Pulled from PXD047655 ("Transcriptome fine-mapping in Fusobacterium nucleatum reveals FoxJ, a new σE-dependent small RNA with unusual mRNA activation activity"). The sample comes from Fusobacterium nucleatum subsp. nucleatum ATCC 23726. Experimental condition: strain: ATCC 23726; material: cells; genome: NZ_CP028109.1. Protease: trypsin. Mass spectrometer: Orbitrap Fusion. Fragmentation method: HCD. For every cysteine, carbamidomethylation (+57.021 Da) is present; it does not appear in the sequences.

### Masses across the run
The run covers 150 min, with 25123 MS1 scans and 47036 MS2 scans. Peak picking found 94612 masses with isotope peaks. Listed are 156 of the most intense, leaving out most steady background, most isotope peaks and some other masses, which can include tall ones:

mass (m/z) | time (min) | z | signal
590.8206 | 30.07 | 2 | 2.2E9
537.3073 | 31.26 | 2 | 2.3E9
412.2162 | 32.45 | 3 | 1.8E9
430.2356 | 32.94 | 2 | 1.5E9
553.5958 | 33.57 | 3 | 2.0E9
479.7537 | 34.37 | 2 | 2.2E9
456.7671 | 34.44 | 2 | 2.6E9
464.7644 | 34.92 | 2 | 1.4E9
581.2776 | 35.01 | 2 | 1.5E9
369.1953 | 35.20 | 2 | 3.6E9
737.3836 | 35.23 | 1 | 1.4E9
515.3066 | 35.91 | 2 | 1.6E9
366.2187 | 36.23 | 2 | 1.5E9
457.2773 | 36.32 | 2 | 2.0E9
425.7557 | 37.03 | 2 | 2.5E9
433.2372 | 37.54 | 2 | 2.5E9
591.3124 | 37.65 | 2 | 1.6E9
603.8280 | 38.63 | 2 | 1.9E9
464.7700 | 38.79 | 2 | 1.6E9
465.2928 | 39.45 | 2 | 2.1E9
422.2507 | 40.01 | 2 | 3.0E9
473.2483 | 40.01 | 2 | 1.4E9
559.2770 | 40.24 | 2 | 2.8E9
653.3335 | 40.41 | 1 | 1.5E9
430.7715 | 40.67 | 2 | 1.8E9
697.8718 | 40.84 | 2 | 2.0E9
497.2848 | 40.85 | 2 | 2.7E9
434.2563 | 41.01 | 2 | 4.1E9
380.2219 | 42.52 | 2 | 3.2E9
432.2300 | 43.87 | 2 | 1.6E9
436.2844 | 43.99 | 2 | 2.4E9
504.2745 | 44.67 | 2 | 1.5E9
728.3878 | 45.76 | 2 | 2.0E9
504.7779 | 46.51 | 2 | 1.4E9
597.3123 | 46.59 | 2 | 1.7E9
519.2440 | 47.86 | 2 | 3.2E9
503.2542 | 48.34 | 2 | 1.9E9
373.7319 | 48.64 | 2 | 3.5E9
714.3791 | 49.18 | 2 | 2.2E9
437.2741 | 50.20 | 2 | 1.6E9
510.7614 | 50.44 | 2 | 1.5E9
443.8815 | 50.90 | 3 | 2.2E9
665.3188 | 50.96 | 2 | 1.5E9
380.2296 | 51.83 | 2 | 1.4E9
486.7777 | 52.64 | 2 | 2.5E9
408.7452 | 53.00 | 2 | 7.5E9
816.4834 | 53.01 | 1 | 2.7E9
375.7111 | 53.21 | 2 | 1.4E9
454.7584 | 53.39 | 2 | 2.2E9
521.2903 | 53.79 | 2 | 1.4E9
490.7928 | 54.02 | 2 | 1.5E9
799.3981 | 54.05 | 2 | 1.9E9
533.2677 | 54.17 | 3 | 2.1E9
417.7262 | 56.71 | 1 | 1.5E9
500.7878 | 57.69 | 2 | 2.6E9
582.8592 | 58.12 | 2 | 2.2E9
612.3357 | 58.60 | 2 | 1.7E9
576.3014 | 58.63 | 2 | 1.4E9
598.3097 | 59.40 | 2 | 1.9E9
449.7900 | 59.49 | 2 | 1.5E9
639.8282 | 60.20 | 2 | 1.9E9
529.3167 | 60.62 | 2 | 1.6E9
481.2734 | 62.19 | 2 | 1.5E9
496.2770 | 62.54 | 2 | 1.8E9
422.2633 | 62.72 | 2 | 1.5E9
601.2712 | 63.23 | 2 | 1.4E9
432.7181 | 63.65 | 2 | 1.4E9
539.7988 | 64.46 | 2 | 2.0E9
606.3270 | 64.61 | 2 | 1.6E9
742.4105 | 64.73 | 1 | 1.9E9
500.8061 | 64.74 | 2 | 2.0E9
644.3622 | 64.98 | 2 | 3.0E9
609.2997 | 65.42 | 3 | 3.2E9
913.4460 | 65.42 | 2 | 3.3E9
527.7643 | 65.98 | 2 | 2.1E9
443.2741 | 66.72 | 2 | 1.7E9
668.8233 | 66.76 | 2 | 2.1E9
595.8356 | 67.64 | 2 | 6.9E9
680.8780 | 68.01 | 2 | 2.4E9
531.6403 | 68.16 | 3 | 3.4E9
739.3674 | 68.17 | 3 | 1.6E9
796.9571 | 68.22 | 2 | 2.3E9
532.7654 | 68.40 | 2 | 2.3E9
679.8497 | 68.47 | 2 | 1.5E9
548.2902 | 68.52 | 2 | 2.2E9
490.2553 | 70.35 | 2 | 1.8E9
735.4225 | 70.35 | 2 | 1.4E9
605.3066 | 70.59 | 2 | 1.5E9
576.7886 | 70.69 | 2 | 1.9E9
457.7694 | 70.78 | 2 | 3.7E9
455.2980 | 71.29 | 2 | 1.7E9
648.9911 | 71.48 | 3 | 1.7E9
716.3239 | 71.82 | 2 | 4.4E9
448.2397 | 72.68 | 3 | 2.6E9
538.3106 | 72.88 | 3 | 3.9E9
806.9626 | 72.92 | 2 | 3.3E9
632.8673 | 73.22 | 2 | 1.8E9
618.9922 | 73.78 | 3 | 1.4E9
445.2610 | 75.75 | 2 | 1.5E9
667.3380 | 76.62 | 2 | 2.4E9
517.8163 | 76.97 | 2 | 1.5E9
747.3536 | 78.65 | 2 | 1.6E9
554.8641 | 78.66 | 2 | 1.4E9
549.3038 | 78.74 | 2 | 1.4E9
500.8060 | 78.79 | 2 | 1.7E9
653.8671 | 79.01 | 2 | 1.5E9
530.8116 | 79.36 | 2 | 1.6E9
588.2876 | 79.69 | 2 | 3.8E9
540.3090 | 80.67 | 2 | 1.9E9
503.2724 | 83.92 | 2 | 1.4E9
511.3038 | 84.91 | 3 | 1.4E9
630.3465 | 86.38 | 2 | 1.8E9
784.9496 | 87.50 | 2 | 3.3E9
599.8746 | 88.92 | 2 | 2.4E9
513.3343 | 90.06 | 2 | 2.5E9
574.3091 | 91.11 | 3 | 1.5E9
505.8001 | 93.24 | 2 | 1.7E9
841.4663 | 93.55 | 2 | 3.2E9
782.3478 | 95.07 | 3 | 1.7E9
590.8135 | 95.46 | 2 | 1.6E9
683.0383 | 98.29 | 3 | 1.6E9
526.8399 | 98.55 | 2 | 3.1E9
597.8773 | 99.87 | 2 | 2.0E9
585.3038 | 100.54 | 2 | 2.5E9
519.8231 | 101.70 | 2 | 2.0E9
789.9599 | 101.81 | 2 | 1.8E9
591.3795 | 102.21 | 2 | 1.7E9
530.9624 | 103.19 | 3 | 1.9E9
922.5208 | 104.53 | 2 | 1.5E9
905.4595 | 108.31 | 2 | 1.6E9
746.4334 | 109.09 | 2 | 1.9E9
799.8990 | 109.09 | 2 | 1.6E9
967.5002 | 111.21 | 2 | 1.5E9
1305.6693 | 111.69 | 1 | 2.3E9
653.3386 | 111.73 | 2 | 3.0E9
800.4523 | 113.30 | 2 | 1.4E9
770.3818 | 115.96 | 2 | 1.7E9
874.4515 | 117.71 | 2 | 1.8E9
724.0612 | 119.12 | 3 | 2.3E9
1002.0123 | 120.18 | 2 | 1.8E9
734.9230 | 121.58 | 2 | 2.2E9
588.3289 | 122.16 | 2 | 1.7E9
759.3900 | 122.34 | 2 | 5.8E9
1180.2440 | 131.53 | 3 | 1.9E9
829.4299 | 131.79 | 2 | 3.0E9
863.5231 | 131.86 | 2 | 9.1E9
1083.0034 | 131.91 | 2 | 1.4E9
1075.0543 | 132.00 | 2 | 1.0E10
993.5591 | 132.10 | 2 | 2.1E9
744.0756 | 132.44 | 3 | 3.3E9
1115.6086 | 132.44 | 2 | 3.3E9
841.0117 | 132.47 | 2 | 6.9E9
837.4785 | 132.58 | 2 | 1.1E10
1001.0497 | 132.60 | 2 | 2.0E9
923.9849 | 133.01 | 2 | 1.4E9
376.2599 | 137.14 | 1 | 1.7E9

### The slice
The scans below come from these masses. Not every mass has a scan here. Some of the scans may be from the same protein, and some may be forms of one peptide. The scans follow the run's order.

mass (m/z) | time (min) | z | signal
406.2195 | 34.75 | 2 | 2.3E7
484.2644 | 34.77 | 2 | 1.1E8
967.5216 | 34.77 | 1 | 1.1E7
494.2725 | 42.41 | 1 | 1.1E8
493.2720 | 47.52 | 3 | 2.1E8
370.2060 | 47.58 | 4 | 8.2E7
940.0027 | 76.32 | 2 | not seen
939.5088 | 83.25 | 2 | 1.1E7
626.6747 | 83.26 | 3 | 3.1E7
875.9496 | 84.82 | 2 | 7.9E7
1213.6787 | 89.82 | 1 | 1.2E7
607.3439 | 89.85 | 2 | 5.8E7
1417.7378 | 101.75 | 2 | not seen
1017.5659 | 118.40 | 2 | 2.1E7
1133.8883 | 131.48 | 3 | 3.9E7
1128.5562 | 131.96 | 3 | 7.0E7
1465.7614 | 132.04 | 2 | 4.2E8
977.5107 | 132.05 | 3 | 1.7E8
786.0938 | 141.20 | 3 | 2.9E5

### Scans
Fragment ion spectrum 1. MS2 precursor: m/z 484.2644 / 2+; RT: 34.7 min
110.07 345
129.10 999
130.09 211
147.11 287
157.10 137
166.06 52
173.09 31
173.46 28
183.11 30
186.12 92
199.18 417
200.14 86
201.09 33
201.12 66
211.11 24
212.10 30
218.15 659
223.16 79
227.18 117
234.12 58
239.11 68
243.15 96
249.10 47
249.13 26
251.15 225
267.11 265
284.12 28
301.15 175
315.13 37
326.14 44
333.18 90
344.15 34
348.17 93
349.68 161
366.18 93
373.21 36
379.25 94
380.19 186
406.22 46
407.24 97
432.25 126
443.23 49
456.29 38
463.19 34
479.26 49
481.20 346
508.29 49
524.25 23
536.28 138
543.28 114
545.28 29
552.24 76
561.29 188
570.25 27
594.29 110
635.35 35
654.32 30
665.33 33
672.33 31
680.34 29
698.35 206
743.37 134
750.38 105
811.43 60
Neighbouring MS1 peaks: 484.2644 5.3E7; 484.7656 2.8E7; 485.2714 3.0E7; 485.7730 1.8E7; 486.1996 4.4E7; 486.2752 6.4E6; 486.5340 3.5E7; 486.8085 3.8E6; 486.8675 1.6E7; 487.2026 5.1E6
Annotated peaks:
y1 +K: 147.11
y2 +A: 218.15
y3 +D: 333.18
y4 +V: 432.25
y5 +E: 561.29
y6 +H: 698.35
y6^2+: 349.68
y7 +L: 811.43
y7^2+: 406.22
b2 +GV: 157.10
b4 +LH: 407.24
b5 +E: 536.28
b6 +V: 635.35
b7 +D: 750.38
y1-NH3: 130.09
y2-H2O: 200.14
y2-NH3: 201.12
y6-H2O: 680.34
a2: 129.10
a4: 379.25
a5: 508.29
int. LH-CO: 223.16
int. HE-CO: 239.11
int. HE-H2O: 249.10
int. LH: 251.15
int. HE: 267.11
int. EVD-H2O: 326.14
int. EVD: 344.15
int. HEV-H2O: 348.17
int. HEV: 366.18
int. LHE: 380.19
int. VLHE: 479.26
int. HEVD: 481.20
Imm-H: 110.07
Candidates, best first:
- GVLHEVDAK (confidence 0.99)
Source protein: Electron transfer flavoprotein domain protein (etfB, D5RDU8)

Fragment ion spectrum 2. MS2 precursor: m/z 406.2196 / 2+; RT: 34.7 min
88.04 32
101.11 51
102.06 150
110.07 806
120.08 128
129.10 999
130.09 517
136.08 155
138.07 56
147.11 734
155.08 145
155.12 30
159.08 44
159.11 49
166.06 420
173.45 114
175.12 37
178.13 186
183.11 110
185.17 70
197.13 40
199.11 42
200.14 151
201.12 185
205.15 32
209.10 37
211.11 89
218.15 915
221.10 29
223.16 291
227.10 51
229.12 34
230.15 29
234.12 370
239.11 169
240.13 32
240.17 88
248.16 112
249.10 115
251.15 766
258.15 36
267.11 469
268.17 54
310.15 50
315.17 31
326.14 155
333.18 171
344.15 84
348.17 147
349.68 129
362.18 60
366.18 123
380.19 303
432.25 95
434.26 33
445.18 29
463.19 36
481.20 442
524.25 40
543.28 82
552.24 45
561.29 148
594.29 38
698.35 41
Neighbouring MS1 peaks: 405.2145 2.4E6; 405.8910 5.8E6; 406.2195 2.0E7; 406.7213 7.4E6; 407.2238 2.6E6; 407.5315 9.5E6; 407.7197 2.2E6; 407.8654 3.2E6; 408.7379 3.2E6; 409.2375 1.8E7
Relative to scan 1, this peptide measures about 156.09 Da lighter. The two peak together, so the shorter may have broken off the longer in the ion source. Shared peaks include scan 1's y1, y2, y3, y4, y5, y6 and y6^2+. Moved by the same mass: that scan's b4 to 251.15 (b2 here), b5 to 380.19 (b3 here), b7 to 594.29 (b5 here).
Annotated peaks:
y1 +K: 147.11
y2 +A: 218.15
y3 +D: 333.18
y4 +V: 432.25
y5 +E: 561.29
y6 +H: 698.35
y6^2+: 349.68
b2 +LH: 251.15
b3 +E: 380.19
b4^2+ +V: 240.13
b5 +D: 594.29
y1-H2O: 129.10
y1-NH3: 130.09
y2-H2O: 200.14
y2-NH3: 201.12
y3-H2O: 315.17
y5-H2O: 543.28
b3-H2O: 362.18
a2: 223.16
int. EV-H2O: 211.11
int. EV: 229.12
int. HE-CO: 239.11
int. HE-H2O: 249.10
int. HE: 267.11
int. EVD-H2O: 326.14
int. EVD: 344.15
int. HEV-H2O: 348.17
int. HEV: 366.18
int. HEVD: 481.20
Imm-D: 88.04
Imm-K: 101.11
Imm-E: 102.06
Imm-H: 110.07
Candidates, best first:
- LHEVDAK (confidence 0.99)
Source protein: Electron transfer flavoprotein domain protein (etfB, D5RDU8)

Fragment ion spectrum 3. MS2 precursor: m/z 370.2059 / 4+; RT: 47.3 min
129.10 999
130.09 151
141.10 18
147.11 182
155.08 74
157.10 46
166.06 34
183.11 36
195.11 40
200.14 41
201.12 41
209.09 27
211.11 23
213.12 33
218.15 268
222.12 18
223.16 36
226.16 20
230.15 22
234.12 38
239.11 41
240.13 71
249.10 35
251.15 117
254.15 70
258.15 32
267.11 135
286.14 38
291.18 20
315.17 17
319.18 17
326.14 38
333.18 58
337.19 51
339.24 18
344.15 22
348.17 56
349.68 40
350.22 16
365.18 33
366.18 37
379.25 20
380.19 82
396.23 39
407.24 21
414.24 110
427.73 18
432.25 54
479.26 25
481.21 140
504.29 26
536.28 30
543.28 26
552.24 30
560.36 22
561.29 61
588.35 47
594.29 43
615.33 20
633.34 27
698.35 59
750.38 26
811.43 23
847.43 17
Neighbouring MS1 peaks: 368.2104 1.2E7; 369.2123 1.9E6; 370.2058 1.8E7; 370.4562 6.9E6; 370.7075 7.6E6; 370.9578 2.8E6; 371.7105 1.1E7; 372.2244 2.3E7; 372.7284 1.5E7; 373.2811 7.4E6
Against scan 1, the neutral mass is about 510.28 Da heavier. The peaks in common include scan 1's y1, y2, y3, y4, y5, y6, y6^2+ and y7.
Annotated peaks:
y1 +K: 147.11
y2 +A: 218.15
y3 +D: 333.18
y4 +V: 432.25
y5 +E: 561.29
y6 +H: 698.35
y6^2+: 349.68
y7 +L: 811.43
b2 +GV: 157.10
b4 +KE: 414.24
y1-NH3: 130.09
y2-H2O: 200.14
y2-NH3: 201.12
y3-H2O: 315.17
y5-H2O: 543.28
b4-H2O: 396.23
a2: 129.10
int. PG: 155.08
int. LH-CO: 223.16
int. KE-CO: 230.15
int. HE-CO: 239.11
int. KE-H2O: 240.13
int. HE-H2O: 249.10
int. LH: 251.15
int. PGV: 254.15
int. KE: 258.15
int. HE: 267.11
int. VDA: 286.14
int. EVD-H2O: 326.14
int. EVD: 344.15
int. HEV-H2O: 348.17
int. VLH: 350.22
int. HEV: 366.18
int. LHE: 380.19
int. GVLH: 407.24
int. VLHE: 479.26
int. HEVD: 481.21
int. PGVLH: 504.29
int. PGVLHE: 633.34
Candidates, best first:
- GVKEPGVLHEVDAK (confidence 0.99)
Source protein: Electron transfer flavoprotein domain protein (etfB, D5RDU8)

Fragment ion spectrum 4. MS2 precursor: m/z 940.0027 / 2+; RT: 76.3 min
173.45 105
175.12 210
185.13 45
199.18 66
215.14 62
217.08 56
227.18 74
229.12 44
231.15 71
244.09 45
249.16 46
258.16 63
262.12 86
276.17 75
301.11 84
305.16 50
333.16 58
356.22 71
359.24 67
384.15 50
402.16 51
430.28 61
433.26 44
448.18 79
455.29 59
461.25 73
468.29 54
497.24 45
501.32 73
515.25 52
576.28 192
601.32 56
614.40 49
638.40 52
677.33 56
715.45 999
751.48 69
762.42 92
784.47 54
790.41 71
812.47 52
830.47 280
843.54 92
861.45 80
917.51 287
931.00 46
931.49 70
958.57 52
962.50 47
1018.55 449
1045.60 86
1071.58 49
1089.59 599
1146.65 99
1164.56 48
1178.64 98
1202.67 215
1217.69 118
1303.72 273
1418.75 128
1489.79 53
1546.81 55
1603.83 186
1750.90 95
Annotated peaks:
y1 +R: 175.12
y3 +AI: 359.24
y4 +A: 430.28
y5 +A: 501.32
y6 +I: 614.40
y7 +T: 715.45
y8 +N[+0.9840]: 830.47
y9 +S: 917.51
y10 +T: 1018.55
y11 +A: 1089.59
y12 +L: 1202.67
y13 +T: 1303.72
y14 +D: 1418.75
y15 +A: 1489.79
y16 +G: 1546.81
y17 +G: 1603.83
y18 +F: 1750.90
b2 +KF: 276.17
b5 +GGA: 461.25
b6 +D: 576.28
b7 +T: 677.33
b8 +L: 790.41
b9 +A: 861.45
b10 +T: 962.50
b12 +SN[+0.9840]: 1164.56
y8-H2O: 812.47
y11-H2O: 1071.58
b2-H2O: 258.16
a5: 433.26
a8: 762.42
p-H2O^2+: 931.00
p-NH3^2+: 931.49
int. LA: 185.13
int. TL: 215.14
int. DT: 217.08
int. GAD: 244.09
int. FGG: 262.12
int. GGAD: 301.11
int. FGGA: 333.16
Candidates, best first:
- KFGGADTLATSN[+0.9840]TIAAAIR (confidence 0.99)
Source protein: Electron transfer flavoprotein domain protein (etfB, D5RDU8)

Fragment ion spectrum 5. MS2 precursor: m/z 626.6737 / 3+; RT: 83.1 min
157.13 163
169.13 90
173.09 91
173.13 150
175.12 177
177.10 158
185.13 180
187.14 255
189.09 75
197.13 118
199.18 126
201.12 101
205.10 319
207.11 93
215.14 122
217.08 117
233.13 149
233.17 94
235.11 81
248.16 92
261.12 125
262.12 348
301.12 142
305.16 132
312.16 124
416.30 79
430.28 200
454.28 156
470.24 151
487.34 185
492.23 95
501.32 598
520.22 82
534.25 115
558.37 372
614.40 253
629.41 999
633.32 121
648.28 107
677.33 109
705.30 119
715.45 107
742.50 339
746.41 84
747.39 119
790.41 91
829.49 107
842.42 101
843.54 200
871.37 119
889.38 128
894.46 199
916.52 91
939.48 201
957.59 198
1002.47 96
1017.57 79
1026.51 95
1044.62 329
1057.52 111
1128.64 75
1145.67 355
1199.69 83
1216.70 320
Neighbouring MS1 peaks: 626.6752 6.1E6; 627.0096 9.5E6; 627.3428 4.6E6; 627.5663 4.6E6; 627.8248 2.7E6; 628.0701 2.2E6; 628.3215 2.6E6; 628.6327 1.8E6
Annotated peaks:
y3 +IRK: 416.30
y4 +A: 487.34
y5 +A: 558.37
y6 +A: 629.41
y7 +I: 742.50
y8 +T: 843.54
y9 +N: 957.59
y10 +S: 1044.62
y11 +T: 1145.67
y12 +A: 1216.70
b2 +FG: 205.10
b3 +G: 262.12
y11-NH3: 1128.64
y12-NH3: 1199.69
a2: 177.10
int. GGAD: 301.12
Candidates, best first:
- FGGADTLATSNTIAAAIRK (confidence 0.99)
Source protein: Electron transfer flavoprotein domain protein (etfB, D5RDU8)

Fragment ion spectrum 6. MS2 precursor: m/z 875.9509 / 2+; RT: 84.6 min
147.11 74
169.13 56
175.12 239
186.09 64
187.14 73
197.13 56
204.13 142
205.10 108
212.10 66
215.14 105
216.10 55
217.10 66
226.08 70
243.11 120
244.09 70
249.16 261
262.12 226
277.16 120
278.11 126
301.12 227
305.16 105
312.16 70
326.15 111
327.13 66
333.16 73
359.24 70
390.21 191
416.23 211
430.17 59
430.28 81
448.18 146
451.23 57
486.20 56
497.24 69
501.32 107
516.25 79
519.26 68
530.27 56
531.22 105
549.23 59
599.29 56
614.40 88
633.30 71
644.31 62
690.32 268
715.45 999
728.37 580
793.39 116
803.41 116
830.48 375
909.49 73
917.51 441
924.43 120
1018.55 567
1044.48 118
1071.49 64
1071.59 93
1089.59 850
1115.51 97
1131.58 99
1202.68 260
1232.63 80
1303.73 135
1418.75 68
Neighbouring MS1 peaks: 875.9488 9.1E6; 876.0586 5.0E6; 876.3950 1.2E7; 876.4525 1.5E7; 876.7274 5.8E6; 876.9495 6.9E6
Compared with scan 4, this peptide measures about 128.10 Da lighter. The peaks in common include scan 4's y7, y8, y9, y10, y11, y12, y13 and y14. Shifted by that mass: scan 4's b5 to 333.16 (b4 here), b6 to 448.18 (b5 here), b7 to 549.23 (b6 here).
Annotated peaks:
y1 +R: 175.12
y3 +AI: 359.24
y4 +A: 430.28
y5 +A: 501.32
y6 +I: 614.40
y7 +T: 715.45
y8 +N[+0.9840]: 830.48
y9 +S: 917.51
y10 +T: 1018.55
y11 +A: 1089.59
y12 +L: 1202.68
y13 +T: 1303.73
y14 +D: 1418.75
b2 +FG: 205.10
b3 +G: 262.12
b4 +A: 333.16
b5 +D: 448.18
b6 +T: 549.23
y11-H2O: 1071.59
b5-H2O: 430.17
b6-H2O: 531.22
b7-H2O: 644.31
a4: 305.16
int. GGA: 186.09
int. TL-CO: 187.14
int. TL-H2O: 197.13
int. TL: 215.14
int. GAD: 244.09
int. GGAD: 301.12
Candidates, best first:
- FGGADTLATSN[+0.9840]TIAAAIR (confidence 0.99)
Source protein: Electron transfer flavoprotein domain protein (etfB, D5RDU8)

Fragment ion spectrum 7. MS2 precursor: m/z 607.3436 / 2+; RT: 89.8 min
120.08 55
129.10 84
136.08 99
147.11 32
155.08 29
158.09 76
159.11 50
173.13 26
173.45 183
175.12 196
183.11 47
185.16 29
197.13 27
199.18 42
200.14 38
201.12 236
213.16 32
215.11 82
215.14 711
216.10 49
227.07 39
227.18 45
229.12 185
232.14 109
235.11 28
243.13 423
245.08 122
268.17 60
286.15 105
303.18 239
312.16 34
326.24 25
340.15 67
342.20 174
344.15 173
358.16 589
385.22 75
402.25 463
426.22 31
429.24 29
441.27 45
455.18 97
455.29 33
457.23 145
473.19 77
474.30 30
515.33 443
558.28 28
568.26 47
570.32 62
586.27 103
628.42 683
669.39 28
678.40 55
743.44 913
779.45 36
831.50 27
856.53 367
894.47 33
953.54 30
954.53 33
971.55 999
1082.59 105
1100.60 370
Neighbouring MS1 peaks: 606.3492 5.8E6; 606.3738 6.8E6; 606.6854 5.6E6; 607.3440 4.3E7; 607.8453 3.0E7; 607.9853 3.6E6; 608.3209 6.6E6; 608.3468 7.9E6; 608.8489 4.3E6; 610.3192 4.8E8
Annotated peaks:
y1 +R: 175.12
y2 +G: 232.14
y3 +A: 303.18
y4 +V: 402.25
y5 +I: 515.33
y6 +L: 628.42
y7 +D: 743.44
y8 +I: 856.53
y9 +D: 971.55
y10 +E: 1100.60
b2 +IE: 243.13
b3 +D: 358.16
b5 +ID: 586.27
y1-NH3: 158.09
y2-NH3: 215.11
y3-NH3: 286.15
y4-NH3: 385.22
y9-H2O: 953.54
y9-NH3: 954.53
y10-H2O: 1082.59
b3-H2O: 340.15
b5-H2O: 568.26
a2: 215.14
a5: 558.28
int. IV-CO: 185.16
int. LI-CO: 199.18
int. IV: 213.16
int. ED-H2O: 227.07
int. LI: 227.18
int. DI: 229.12
int. ED: 245.08
int. LIV: 326.24
int. IDL: 342.20
int. DID: 344.15
int. DLIV: 441.27
int. IDLI: 455.29
int. DIDL: 457.23
int. EDID: 473.19
Candidates, best first:
- IEDIDLIVAGR (confidence 0.99)
Source protein: Electron transfer flavoprotein domain protein (etfB, D5RDU8)
Probably mixed in: VTNIKPGLVDTGFSLVR/3 at m/z 606.02, with b2 201.12, y4 474.30, y6 678.40, y7 779.45, y8 894.47

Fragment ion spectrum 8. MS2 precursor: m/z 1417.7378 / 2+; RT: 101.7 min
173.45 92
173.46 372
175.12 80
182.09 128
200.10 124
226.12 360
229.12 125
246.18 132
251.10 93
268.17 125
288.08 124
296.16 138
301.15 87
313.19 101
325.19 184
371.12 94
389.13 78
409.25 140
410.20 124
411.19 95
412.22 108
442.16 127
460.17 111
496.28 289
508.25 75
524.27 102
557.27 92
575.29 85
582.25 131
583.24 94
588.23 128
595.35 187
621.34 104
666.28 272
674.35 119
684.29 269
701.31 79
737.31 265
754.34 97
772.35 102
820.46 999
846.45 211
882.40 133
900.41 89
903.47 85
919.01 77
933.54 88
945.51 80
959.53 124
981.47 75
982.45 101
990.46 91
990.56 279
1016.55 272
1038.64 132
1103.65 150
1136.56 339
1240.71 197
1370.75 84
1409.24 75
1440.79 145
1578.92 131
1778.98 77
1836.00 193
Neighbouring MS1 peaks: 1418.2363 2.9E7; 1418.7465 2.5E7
Annotated peaks:
y2 +VK: 246.18
y3 +Y: 409.25
y4 +S: 496.28
y5 +V: 595.35
y7 +PQ: 820.46
y8 +L: 933.54
y9 +G: 990.56
y10 +L: 1103.65
y11 +H: 1240.71
y13 +AE: 1440.79
y16 +PQI: 1778.98
y17 +G: 1836.00
b2 +QA: 200.10
b3 +I: 313.19
b7: 701.31
b8 +A: 772.35
b9 +Q: 900.41
y18-NH3^2+: 959.53
b2-H2O: 182.09
b3-NH3: 296.16
b4-H2O: 410.20
b4-NH3: 411.19
b6-H2O: 582.25
b6-NH3: 583.24
b7-NH3: 684.29
b8-H2O: 754.34
b9-H2O: 882.40
b10-H2O: 981.47
b10-NH3: 982.45
int. PQ: 226.12
int. ID: 229.12
int. SY: 251.10
int. GLP: 268.17
int. DGD: 288.08
int. TAQ: 301.15
int. PQV: 325.19
int. DGDT: 389.13
int. PQVS: 412.22
int. PQVSY: 575.29
int. PQVSYV: 674.35
Candidates, best first:
- QAIDGDTAQVGPQIAEHLGLPQVSYVK (confidence 0.99)
Source protein: Electron transfer flavoprotein domain protein (etfB, D5RDU8)

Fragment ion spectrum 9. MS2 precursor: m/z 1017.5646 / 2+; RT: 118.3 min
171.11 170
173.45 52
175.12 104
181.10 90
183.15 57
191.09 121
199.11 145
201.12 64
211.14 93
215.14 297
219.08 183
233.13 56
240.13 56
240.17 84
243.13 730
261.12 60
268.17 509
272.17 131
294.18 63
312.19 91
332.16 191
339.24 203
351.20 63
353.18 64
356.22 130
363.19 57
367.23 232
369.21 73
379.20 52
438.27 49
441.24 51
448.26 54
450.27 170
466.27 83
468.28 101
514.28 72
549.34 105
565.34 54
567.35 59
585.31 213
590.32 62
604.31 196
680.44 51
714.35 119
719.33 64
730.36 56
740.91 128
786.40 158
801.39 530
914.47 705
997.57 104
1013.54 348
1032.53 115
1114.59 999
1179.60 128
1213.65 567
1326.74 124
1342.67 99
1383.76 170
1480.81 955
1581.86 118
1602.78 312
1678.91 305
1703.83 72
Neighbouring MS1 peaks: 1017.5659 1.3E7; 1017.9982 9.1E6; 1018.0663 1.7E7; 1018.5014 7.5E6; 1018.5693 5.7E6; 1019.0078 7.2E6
Annotated peaks:
y1 +R: 175.12
y2 +P: 272.17
y4 +NQ: 514.28
y5 +A: 585.31
y6 +E: 714.35
y7 +S: 801.39
y8 +L: 914.47
y9 +V: 1013.54
y10 +T: 1114.59
y11 +V: 1213.65
y12 +L: 1326.74
y13 +G: 1383.76
y14 +P: 1480.81
y14^2+: 740.91
y15 +T: 1581.86
y16 +P: 1678.91
b2 +LE: 243.13
b3 +L: 356.22
a2: 215.14
int. GL: 171.11
int. PT-H2O: 181.10
int. LP-CO: 183.15
int. PT: 199.11
int. VT: 201.12
int. LP: 211.14
int. PGL: 268.17
int. LPT-H2O: 294.18
int. LPT: 312.19
int. PTPG: 353.18
int. PGLV: 367.23
int. TPGL: 369.21
int. ELPT: 441.24
int. PTPGL: 466.27
int. PGLVT: 468.28
int. PTPGLV: 565.34
int. PGLVTV: 567.35
Candidates, best first:
- LELPTPGLVTVLSEANQPR (confidence 0.99)
Source protein: Electron transfer flavoprotein domain protein (etfB, D5RDU8)

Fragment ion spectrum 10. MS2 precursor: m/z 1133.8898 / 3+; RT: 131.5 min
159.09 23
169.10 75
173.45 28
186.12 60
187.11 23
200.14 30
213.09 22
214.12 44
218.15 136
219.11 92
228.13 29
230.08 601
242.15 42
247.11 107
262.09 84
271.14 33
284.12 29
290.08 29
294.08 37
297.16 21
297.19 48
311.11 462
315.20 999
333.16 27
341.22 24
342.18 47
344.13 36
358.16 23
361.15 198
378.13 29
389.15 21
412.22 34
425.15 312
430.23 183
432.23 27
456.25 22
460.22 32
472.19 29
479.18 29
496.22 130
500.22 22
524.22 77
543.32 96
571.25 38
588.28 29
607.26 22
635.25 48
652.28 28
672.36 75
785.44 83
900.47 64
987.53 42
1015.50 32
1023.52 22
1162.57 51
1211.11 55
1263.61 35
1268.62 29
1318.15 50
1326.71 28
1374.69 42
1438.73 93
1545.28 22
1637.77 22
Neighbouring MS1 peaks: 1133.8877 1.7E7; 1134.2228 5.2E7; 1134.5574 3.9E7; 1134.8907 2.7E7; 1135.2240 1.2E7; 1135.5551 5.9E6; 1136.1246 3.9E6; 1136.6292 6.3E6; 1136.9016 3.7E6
Annotated peaks:
y2 +AK: 218.15
y3 +P: 315.20
y4 +D: 430.23
y5 +I: 543.32
y6 +E: 672.36
y7 +I: 785.44
y8 +D: 900.47
y9 +D: 1015.50
y10 +F: 1162.57
y11 +T: 1263.61
y17^2+: 1023.52
y20^2+ +VFE: 1211.11
y21^2+ +D: 1268.62
y22^2+ +V: 1318.15
y23^2+ +I: 1374.69
y25^2+ +GA: 1438.73
y27^2+ +NV: 1545.28
b2 +YM[+15.9949]: 311.11
b3 +N: 425.15
b4 +V: 524.22
b6 +GA: 652.28
y2-H2O: 200.14
y3-H2O: 297.19
y4-H2O: 412.22
b2-CH4SO: 247.11
b3-CH4SO: 361.15
b4-CH4SO: 460.22
b6-CH4SO: 588.28
b6-NH3: 635.25
a4: 496.22
int. PA: 169.10
int. NV-CO: 186.12
int. DP: 213.09
int. NV: 214.12
int. VGA: 228.13
int. GAI: 242.15
int. M[+15.9949]N: 262.09
int. NVG: 271.14
int. DPA: 284.12
int. VGAI: 341.22
int. NVGA: 342.18
int. DIE: 358.16
int. FDD: 378.13
int. TFDD: 479.18
Imm-W: 159.09
Candidates, best first:
- YM[+15.9949]NVGAIVDVFERPIETWTFDDIEIDPAK (confidence 0.99)
Source protein: Electron transfer flavoprotein domain protein (etfB, D5RDU8)

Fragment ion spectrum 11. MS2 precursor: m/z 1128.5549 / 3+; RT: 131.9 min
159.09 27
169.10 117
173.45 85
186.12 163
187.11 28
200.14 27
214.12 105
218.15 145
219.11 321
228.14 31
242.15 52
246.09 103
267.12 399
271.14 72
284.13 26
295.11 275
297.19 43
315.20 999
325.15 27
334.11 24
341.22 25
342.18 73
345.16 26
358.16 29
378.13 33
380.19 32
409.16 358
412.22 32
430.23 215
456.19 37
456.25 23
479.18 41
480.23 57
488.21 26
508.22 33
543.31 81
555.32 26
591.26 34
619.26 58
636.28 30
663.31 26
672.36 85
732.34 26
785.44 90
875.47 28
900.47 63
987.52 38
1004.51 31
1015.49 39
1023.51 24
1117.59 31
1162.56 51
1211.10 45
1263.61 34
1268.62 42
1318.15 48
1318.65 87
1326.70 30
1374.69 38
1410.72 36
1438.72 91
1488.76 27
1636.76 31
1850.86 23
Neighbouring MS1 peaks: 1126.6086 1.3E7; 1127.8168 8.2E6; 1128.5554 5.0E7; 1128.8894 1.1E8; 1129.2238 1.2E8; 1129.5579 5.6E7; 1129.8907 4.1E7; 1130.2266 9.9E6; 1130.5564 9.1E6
Relative to scan 10, this peptide measures about 16.00 Da lighter. Recurring here: scan 10's y10, y11, y17^2+, y20^2+, y21^2+, y22^2+, y23^2+ and y25^2+. Shifted by that mass: scan 10's b3 to 409.16, b4 to 508.22, b6 to 636.28.
Annotated peaks:
y2 +AK: 218.15
y3 +P: 315.20
y4 +D: 430.23
y5 +I: 543.31
y6 +E: 672.36
y7 +I: 785.44
y8 +D: 900.47
y9 +D: 1015.49
y10 +F: 1162.56
y11 +T: 1263.61
y17^2+: 1023.51
y20^2+ +VFE: 1211.10
y21^2+ +D: 1268.62
y22^2+ +V: 1318.15
y23^2+ +I: 1374.69
y25^2+ +GA: 1438.72
b2 +YM: 295.11
b3 +N: 409.16
b4 +V: 508.22
b6 +GA: 636.28
y2-H2O: 200.14
y3-H2O: 297.19
y4-H2O: 412.22
b6-NH3: 619.26
b7-NH3: 732.34
a2: 267.12
a4: 480.23
int. PA: 169.10
int. NV-CO: 186.12
int. NV: 214.12
int. VGA: 228.14
int. GAI: 242.15
int. MN: 246.09
int. NVG: 271.14
int. DPA: 284.13
int. VGAI: 341.22
int. NVGA: 342.18
int. MNV: 345.16
int. DIE: 358.16
int. FDD: 378.13
int. TFDD: 479.18
Imm-W: 159.09
y22^2+ isotope: 1318.65
Candidates, best first:
- YMNVGAIVDVFERPIETWTFDDIEIDPAK (confidence 0.99)
Source protein: Electron transfer flavoprotein domain protein (etfB, D5RDU8)

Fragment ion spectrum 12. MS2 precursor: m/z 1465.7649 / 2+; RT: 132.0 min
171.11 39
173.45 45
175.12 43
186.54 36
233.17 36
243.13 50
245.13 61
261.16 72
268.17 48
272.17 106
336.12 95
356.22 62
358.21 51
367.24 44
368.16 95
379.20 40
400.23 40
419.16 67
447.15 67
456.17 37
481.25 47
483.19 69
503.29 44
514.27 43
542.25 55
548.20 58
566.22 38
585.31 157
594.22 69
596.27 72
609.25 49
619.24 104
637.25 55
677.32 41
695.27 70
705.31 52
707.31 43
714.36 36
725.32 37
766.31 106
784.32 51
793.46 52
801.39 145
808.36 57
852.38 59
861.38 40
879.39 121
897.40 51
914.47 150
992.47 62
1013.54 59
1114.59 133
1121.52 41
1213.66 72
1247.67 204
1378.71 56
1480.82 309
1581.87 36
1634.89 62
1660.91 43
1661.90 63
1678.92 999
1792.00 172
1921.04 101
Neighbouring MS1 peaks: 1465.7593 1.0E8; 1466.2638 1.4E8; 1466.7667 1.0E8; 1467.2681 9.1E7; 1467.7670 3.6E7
Relative to scan 9, the neutral mass is about 896.40 Da heavier. The peaks in common include that scan's y7, y8, y9, y10, y11, y14, y15 and y16.
Annotated peaks:
y1 +R: 175.12
y2 +P: 272.17
y3 +Q: 400.23
y4 +N: 514.27
y5 +A: 585.31
y6 +E: 714.36
y7 +S: 801.39
y8 +L: 914.47
y9 +V: 1013.54
y10 +T: 1114.59
y11 +V: 1213.66
y14 +PGL: 1480.82
y15 +T: 1581.87
y16 +P: 1678.92
y17 +L: 1792.00
y18 +E: 1921.04
b6: 637.25
b7 +F: 784.32
b8 +L: 897.40
y16-H2O: 1660.91
y16-NH3: 1661.90
b5-H2O: 456.17
b6-H2O: 619.24
b7-H2O: 766.31
b8-H2O: 879.39
b9-H2O: 992.47
b10-H2O: 1121.52
a6: 609.25
int. GL: 171.11
int. FL-CO: 233.17
int. LE: 243.13
int. FL: 261.16
int. PGL: 268.17
int. DGY: 336.12
int. LLE: 356.22
int. PGLV: 367.24
int. GYF: 368.16
int. GYFL: 481.25
int. DGYF: 483.19
int. FLLE: 503.29
Candidates, best first:
- ATEDGYFLLELPTPGLVTVLSEANQPR (confidence 0.99)
Source protein: Electron transfer flavoprotein domain protein (etfB, D5RDU8)

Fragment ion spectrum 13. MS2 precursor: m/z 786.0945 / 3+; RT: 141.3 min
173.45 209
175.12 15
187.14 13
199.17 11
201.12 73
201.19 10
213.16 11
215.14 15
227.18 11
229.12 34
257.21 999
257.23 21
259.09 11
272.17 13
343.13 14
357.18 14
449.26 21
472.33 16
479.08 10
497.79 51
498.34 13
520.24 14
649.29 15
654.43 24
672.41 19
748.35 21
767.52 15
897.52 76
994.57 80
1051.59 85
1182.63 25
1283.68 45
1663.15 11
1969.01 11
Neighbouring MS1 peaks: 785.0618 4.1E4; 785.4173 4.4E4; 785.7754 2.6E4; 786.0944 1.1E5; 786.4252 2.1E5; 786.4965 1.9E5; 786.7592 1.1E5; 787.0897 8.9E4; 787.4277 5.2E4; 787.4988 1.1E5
Annotated peaks:
y1 +R: 175.12
y4 +AIL: 472.33
y6 +AE: 672.41
y8 +PQ: 897.52
y8^2+: 449.26
y9 +P: 994.57
y9^2+: 497.79
y10 +G: 1051.59
y11 +M: 1182.63
y12 +T: 1283.68
b2 +DL: 229.12
b5 +YGA: 520.24
b6 +E: 649.29
b7 +V: 748.35
a2: 201.12
int. GAEV: 357.18
Candidates, best first:
- DLYGAEVIVITMGPPQAEAILR (confidence 0.99)
Source protein: Electron transfer flavoprotein domain protein (etfB, D5RDU8)

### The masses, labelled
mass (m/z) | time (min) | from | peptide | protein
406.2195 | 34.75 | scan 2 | LHEVDAK | etfB
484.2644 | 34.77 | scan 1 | GVLHEVDAK | etfB
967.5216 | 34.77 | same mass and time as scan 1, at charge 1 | GVLHEVDAK | etfB
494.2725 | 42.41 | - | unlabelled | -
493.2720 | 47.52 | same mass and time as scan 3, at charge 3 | GVKEPGVLHEVDAK | etfB
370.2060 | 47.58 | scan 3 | GVKEPGVLHEVDAK | etfB
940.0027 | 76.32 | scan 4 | KFGGADTLATSN[+0.9840]TIAAAIR | etfB
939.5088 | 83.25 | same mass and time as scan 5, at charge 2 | FGGADTLATSNTIAAAIRK | etfB
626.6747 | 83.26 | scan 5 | FGGADTLATSNTIAAAIRK | etfB
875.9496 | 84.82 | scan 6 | FGGADTLATSN[+0.9840]TIAAAIR | etfB
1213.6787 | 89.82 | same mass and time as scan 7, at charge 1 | IEDIDLIVAGR | etfB
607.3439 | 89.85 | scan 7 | IEDIDLIVAGR | etfB
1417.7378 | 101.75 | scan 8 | QAIDGDTAQVGPQIAEHLGLPQVSYVK | etfB
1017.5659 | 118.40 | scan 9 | LELPTPGLVTVLSEANQPR | etfB
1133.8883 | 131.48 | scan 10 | YM[+15.9949]NVGAIVDVFERPIETWTFDDIEIDPAK | etfB
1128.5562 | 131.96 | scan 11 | YMNVGAIVDVFERPIETWTFDDIEIDPAK | etfB
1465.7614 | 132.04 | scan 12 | ATEDGYFLLELPTPGLVTVLSEANQPR | etfB
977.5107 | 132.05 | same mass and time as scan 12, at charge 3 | ATEDGYFLLELPTPGLVTVLSEANQPR | etfB
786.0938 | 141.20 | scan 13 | DLYGAEVIVITMGPPQAEAILR | etfB

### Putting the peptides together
- Scans 1, 2, 3, 4, 5, 6, 7, 8, 9, 10, 11, 12 and 13: 12 peptides of Electron transfer flavoprotein domain protein (etfB, D5RDU8). These scans cover residues 50-71, 88-145, 161-216 and 233-246 of its 262 residues.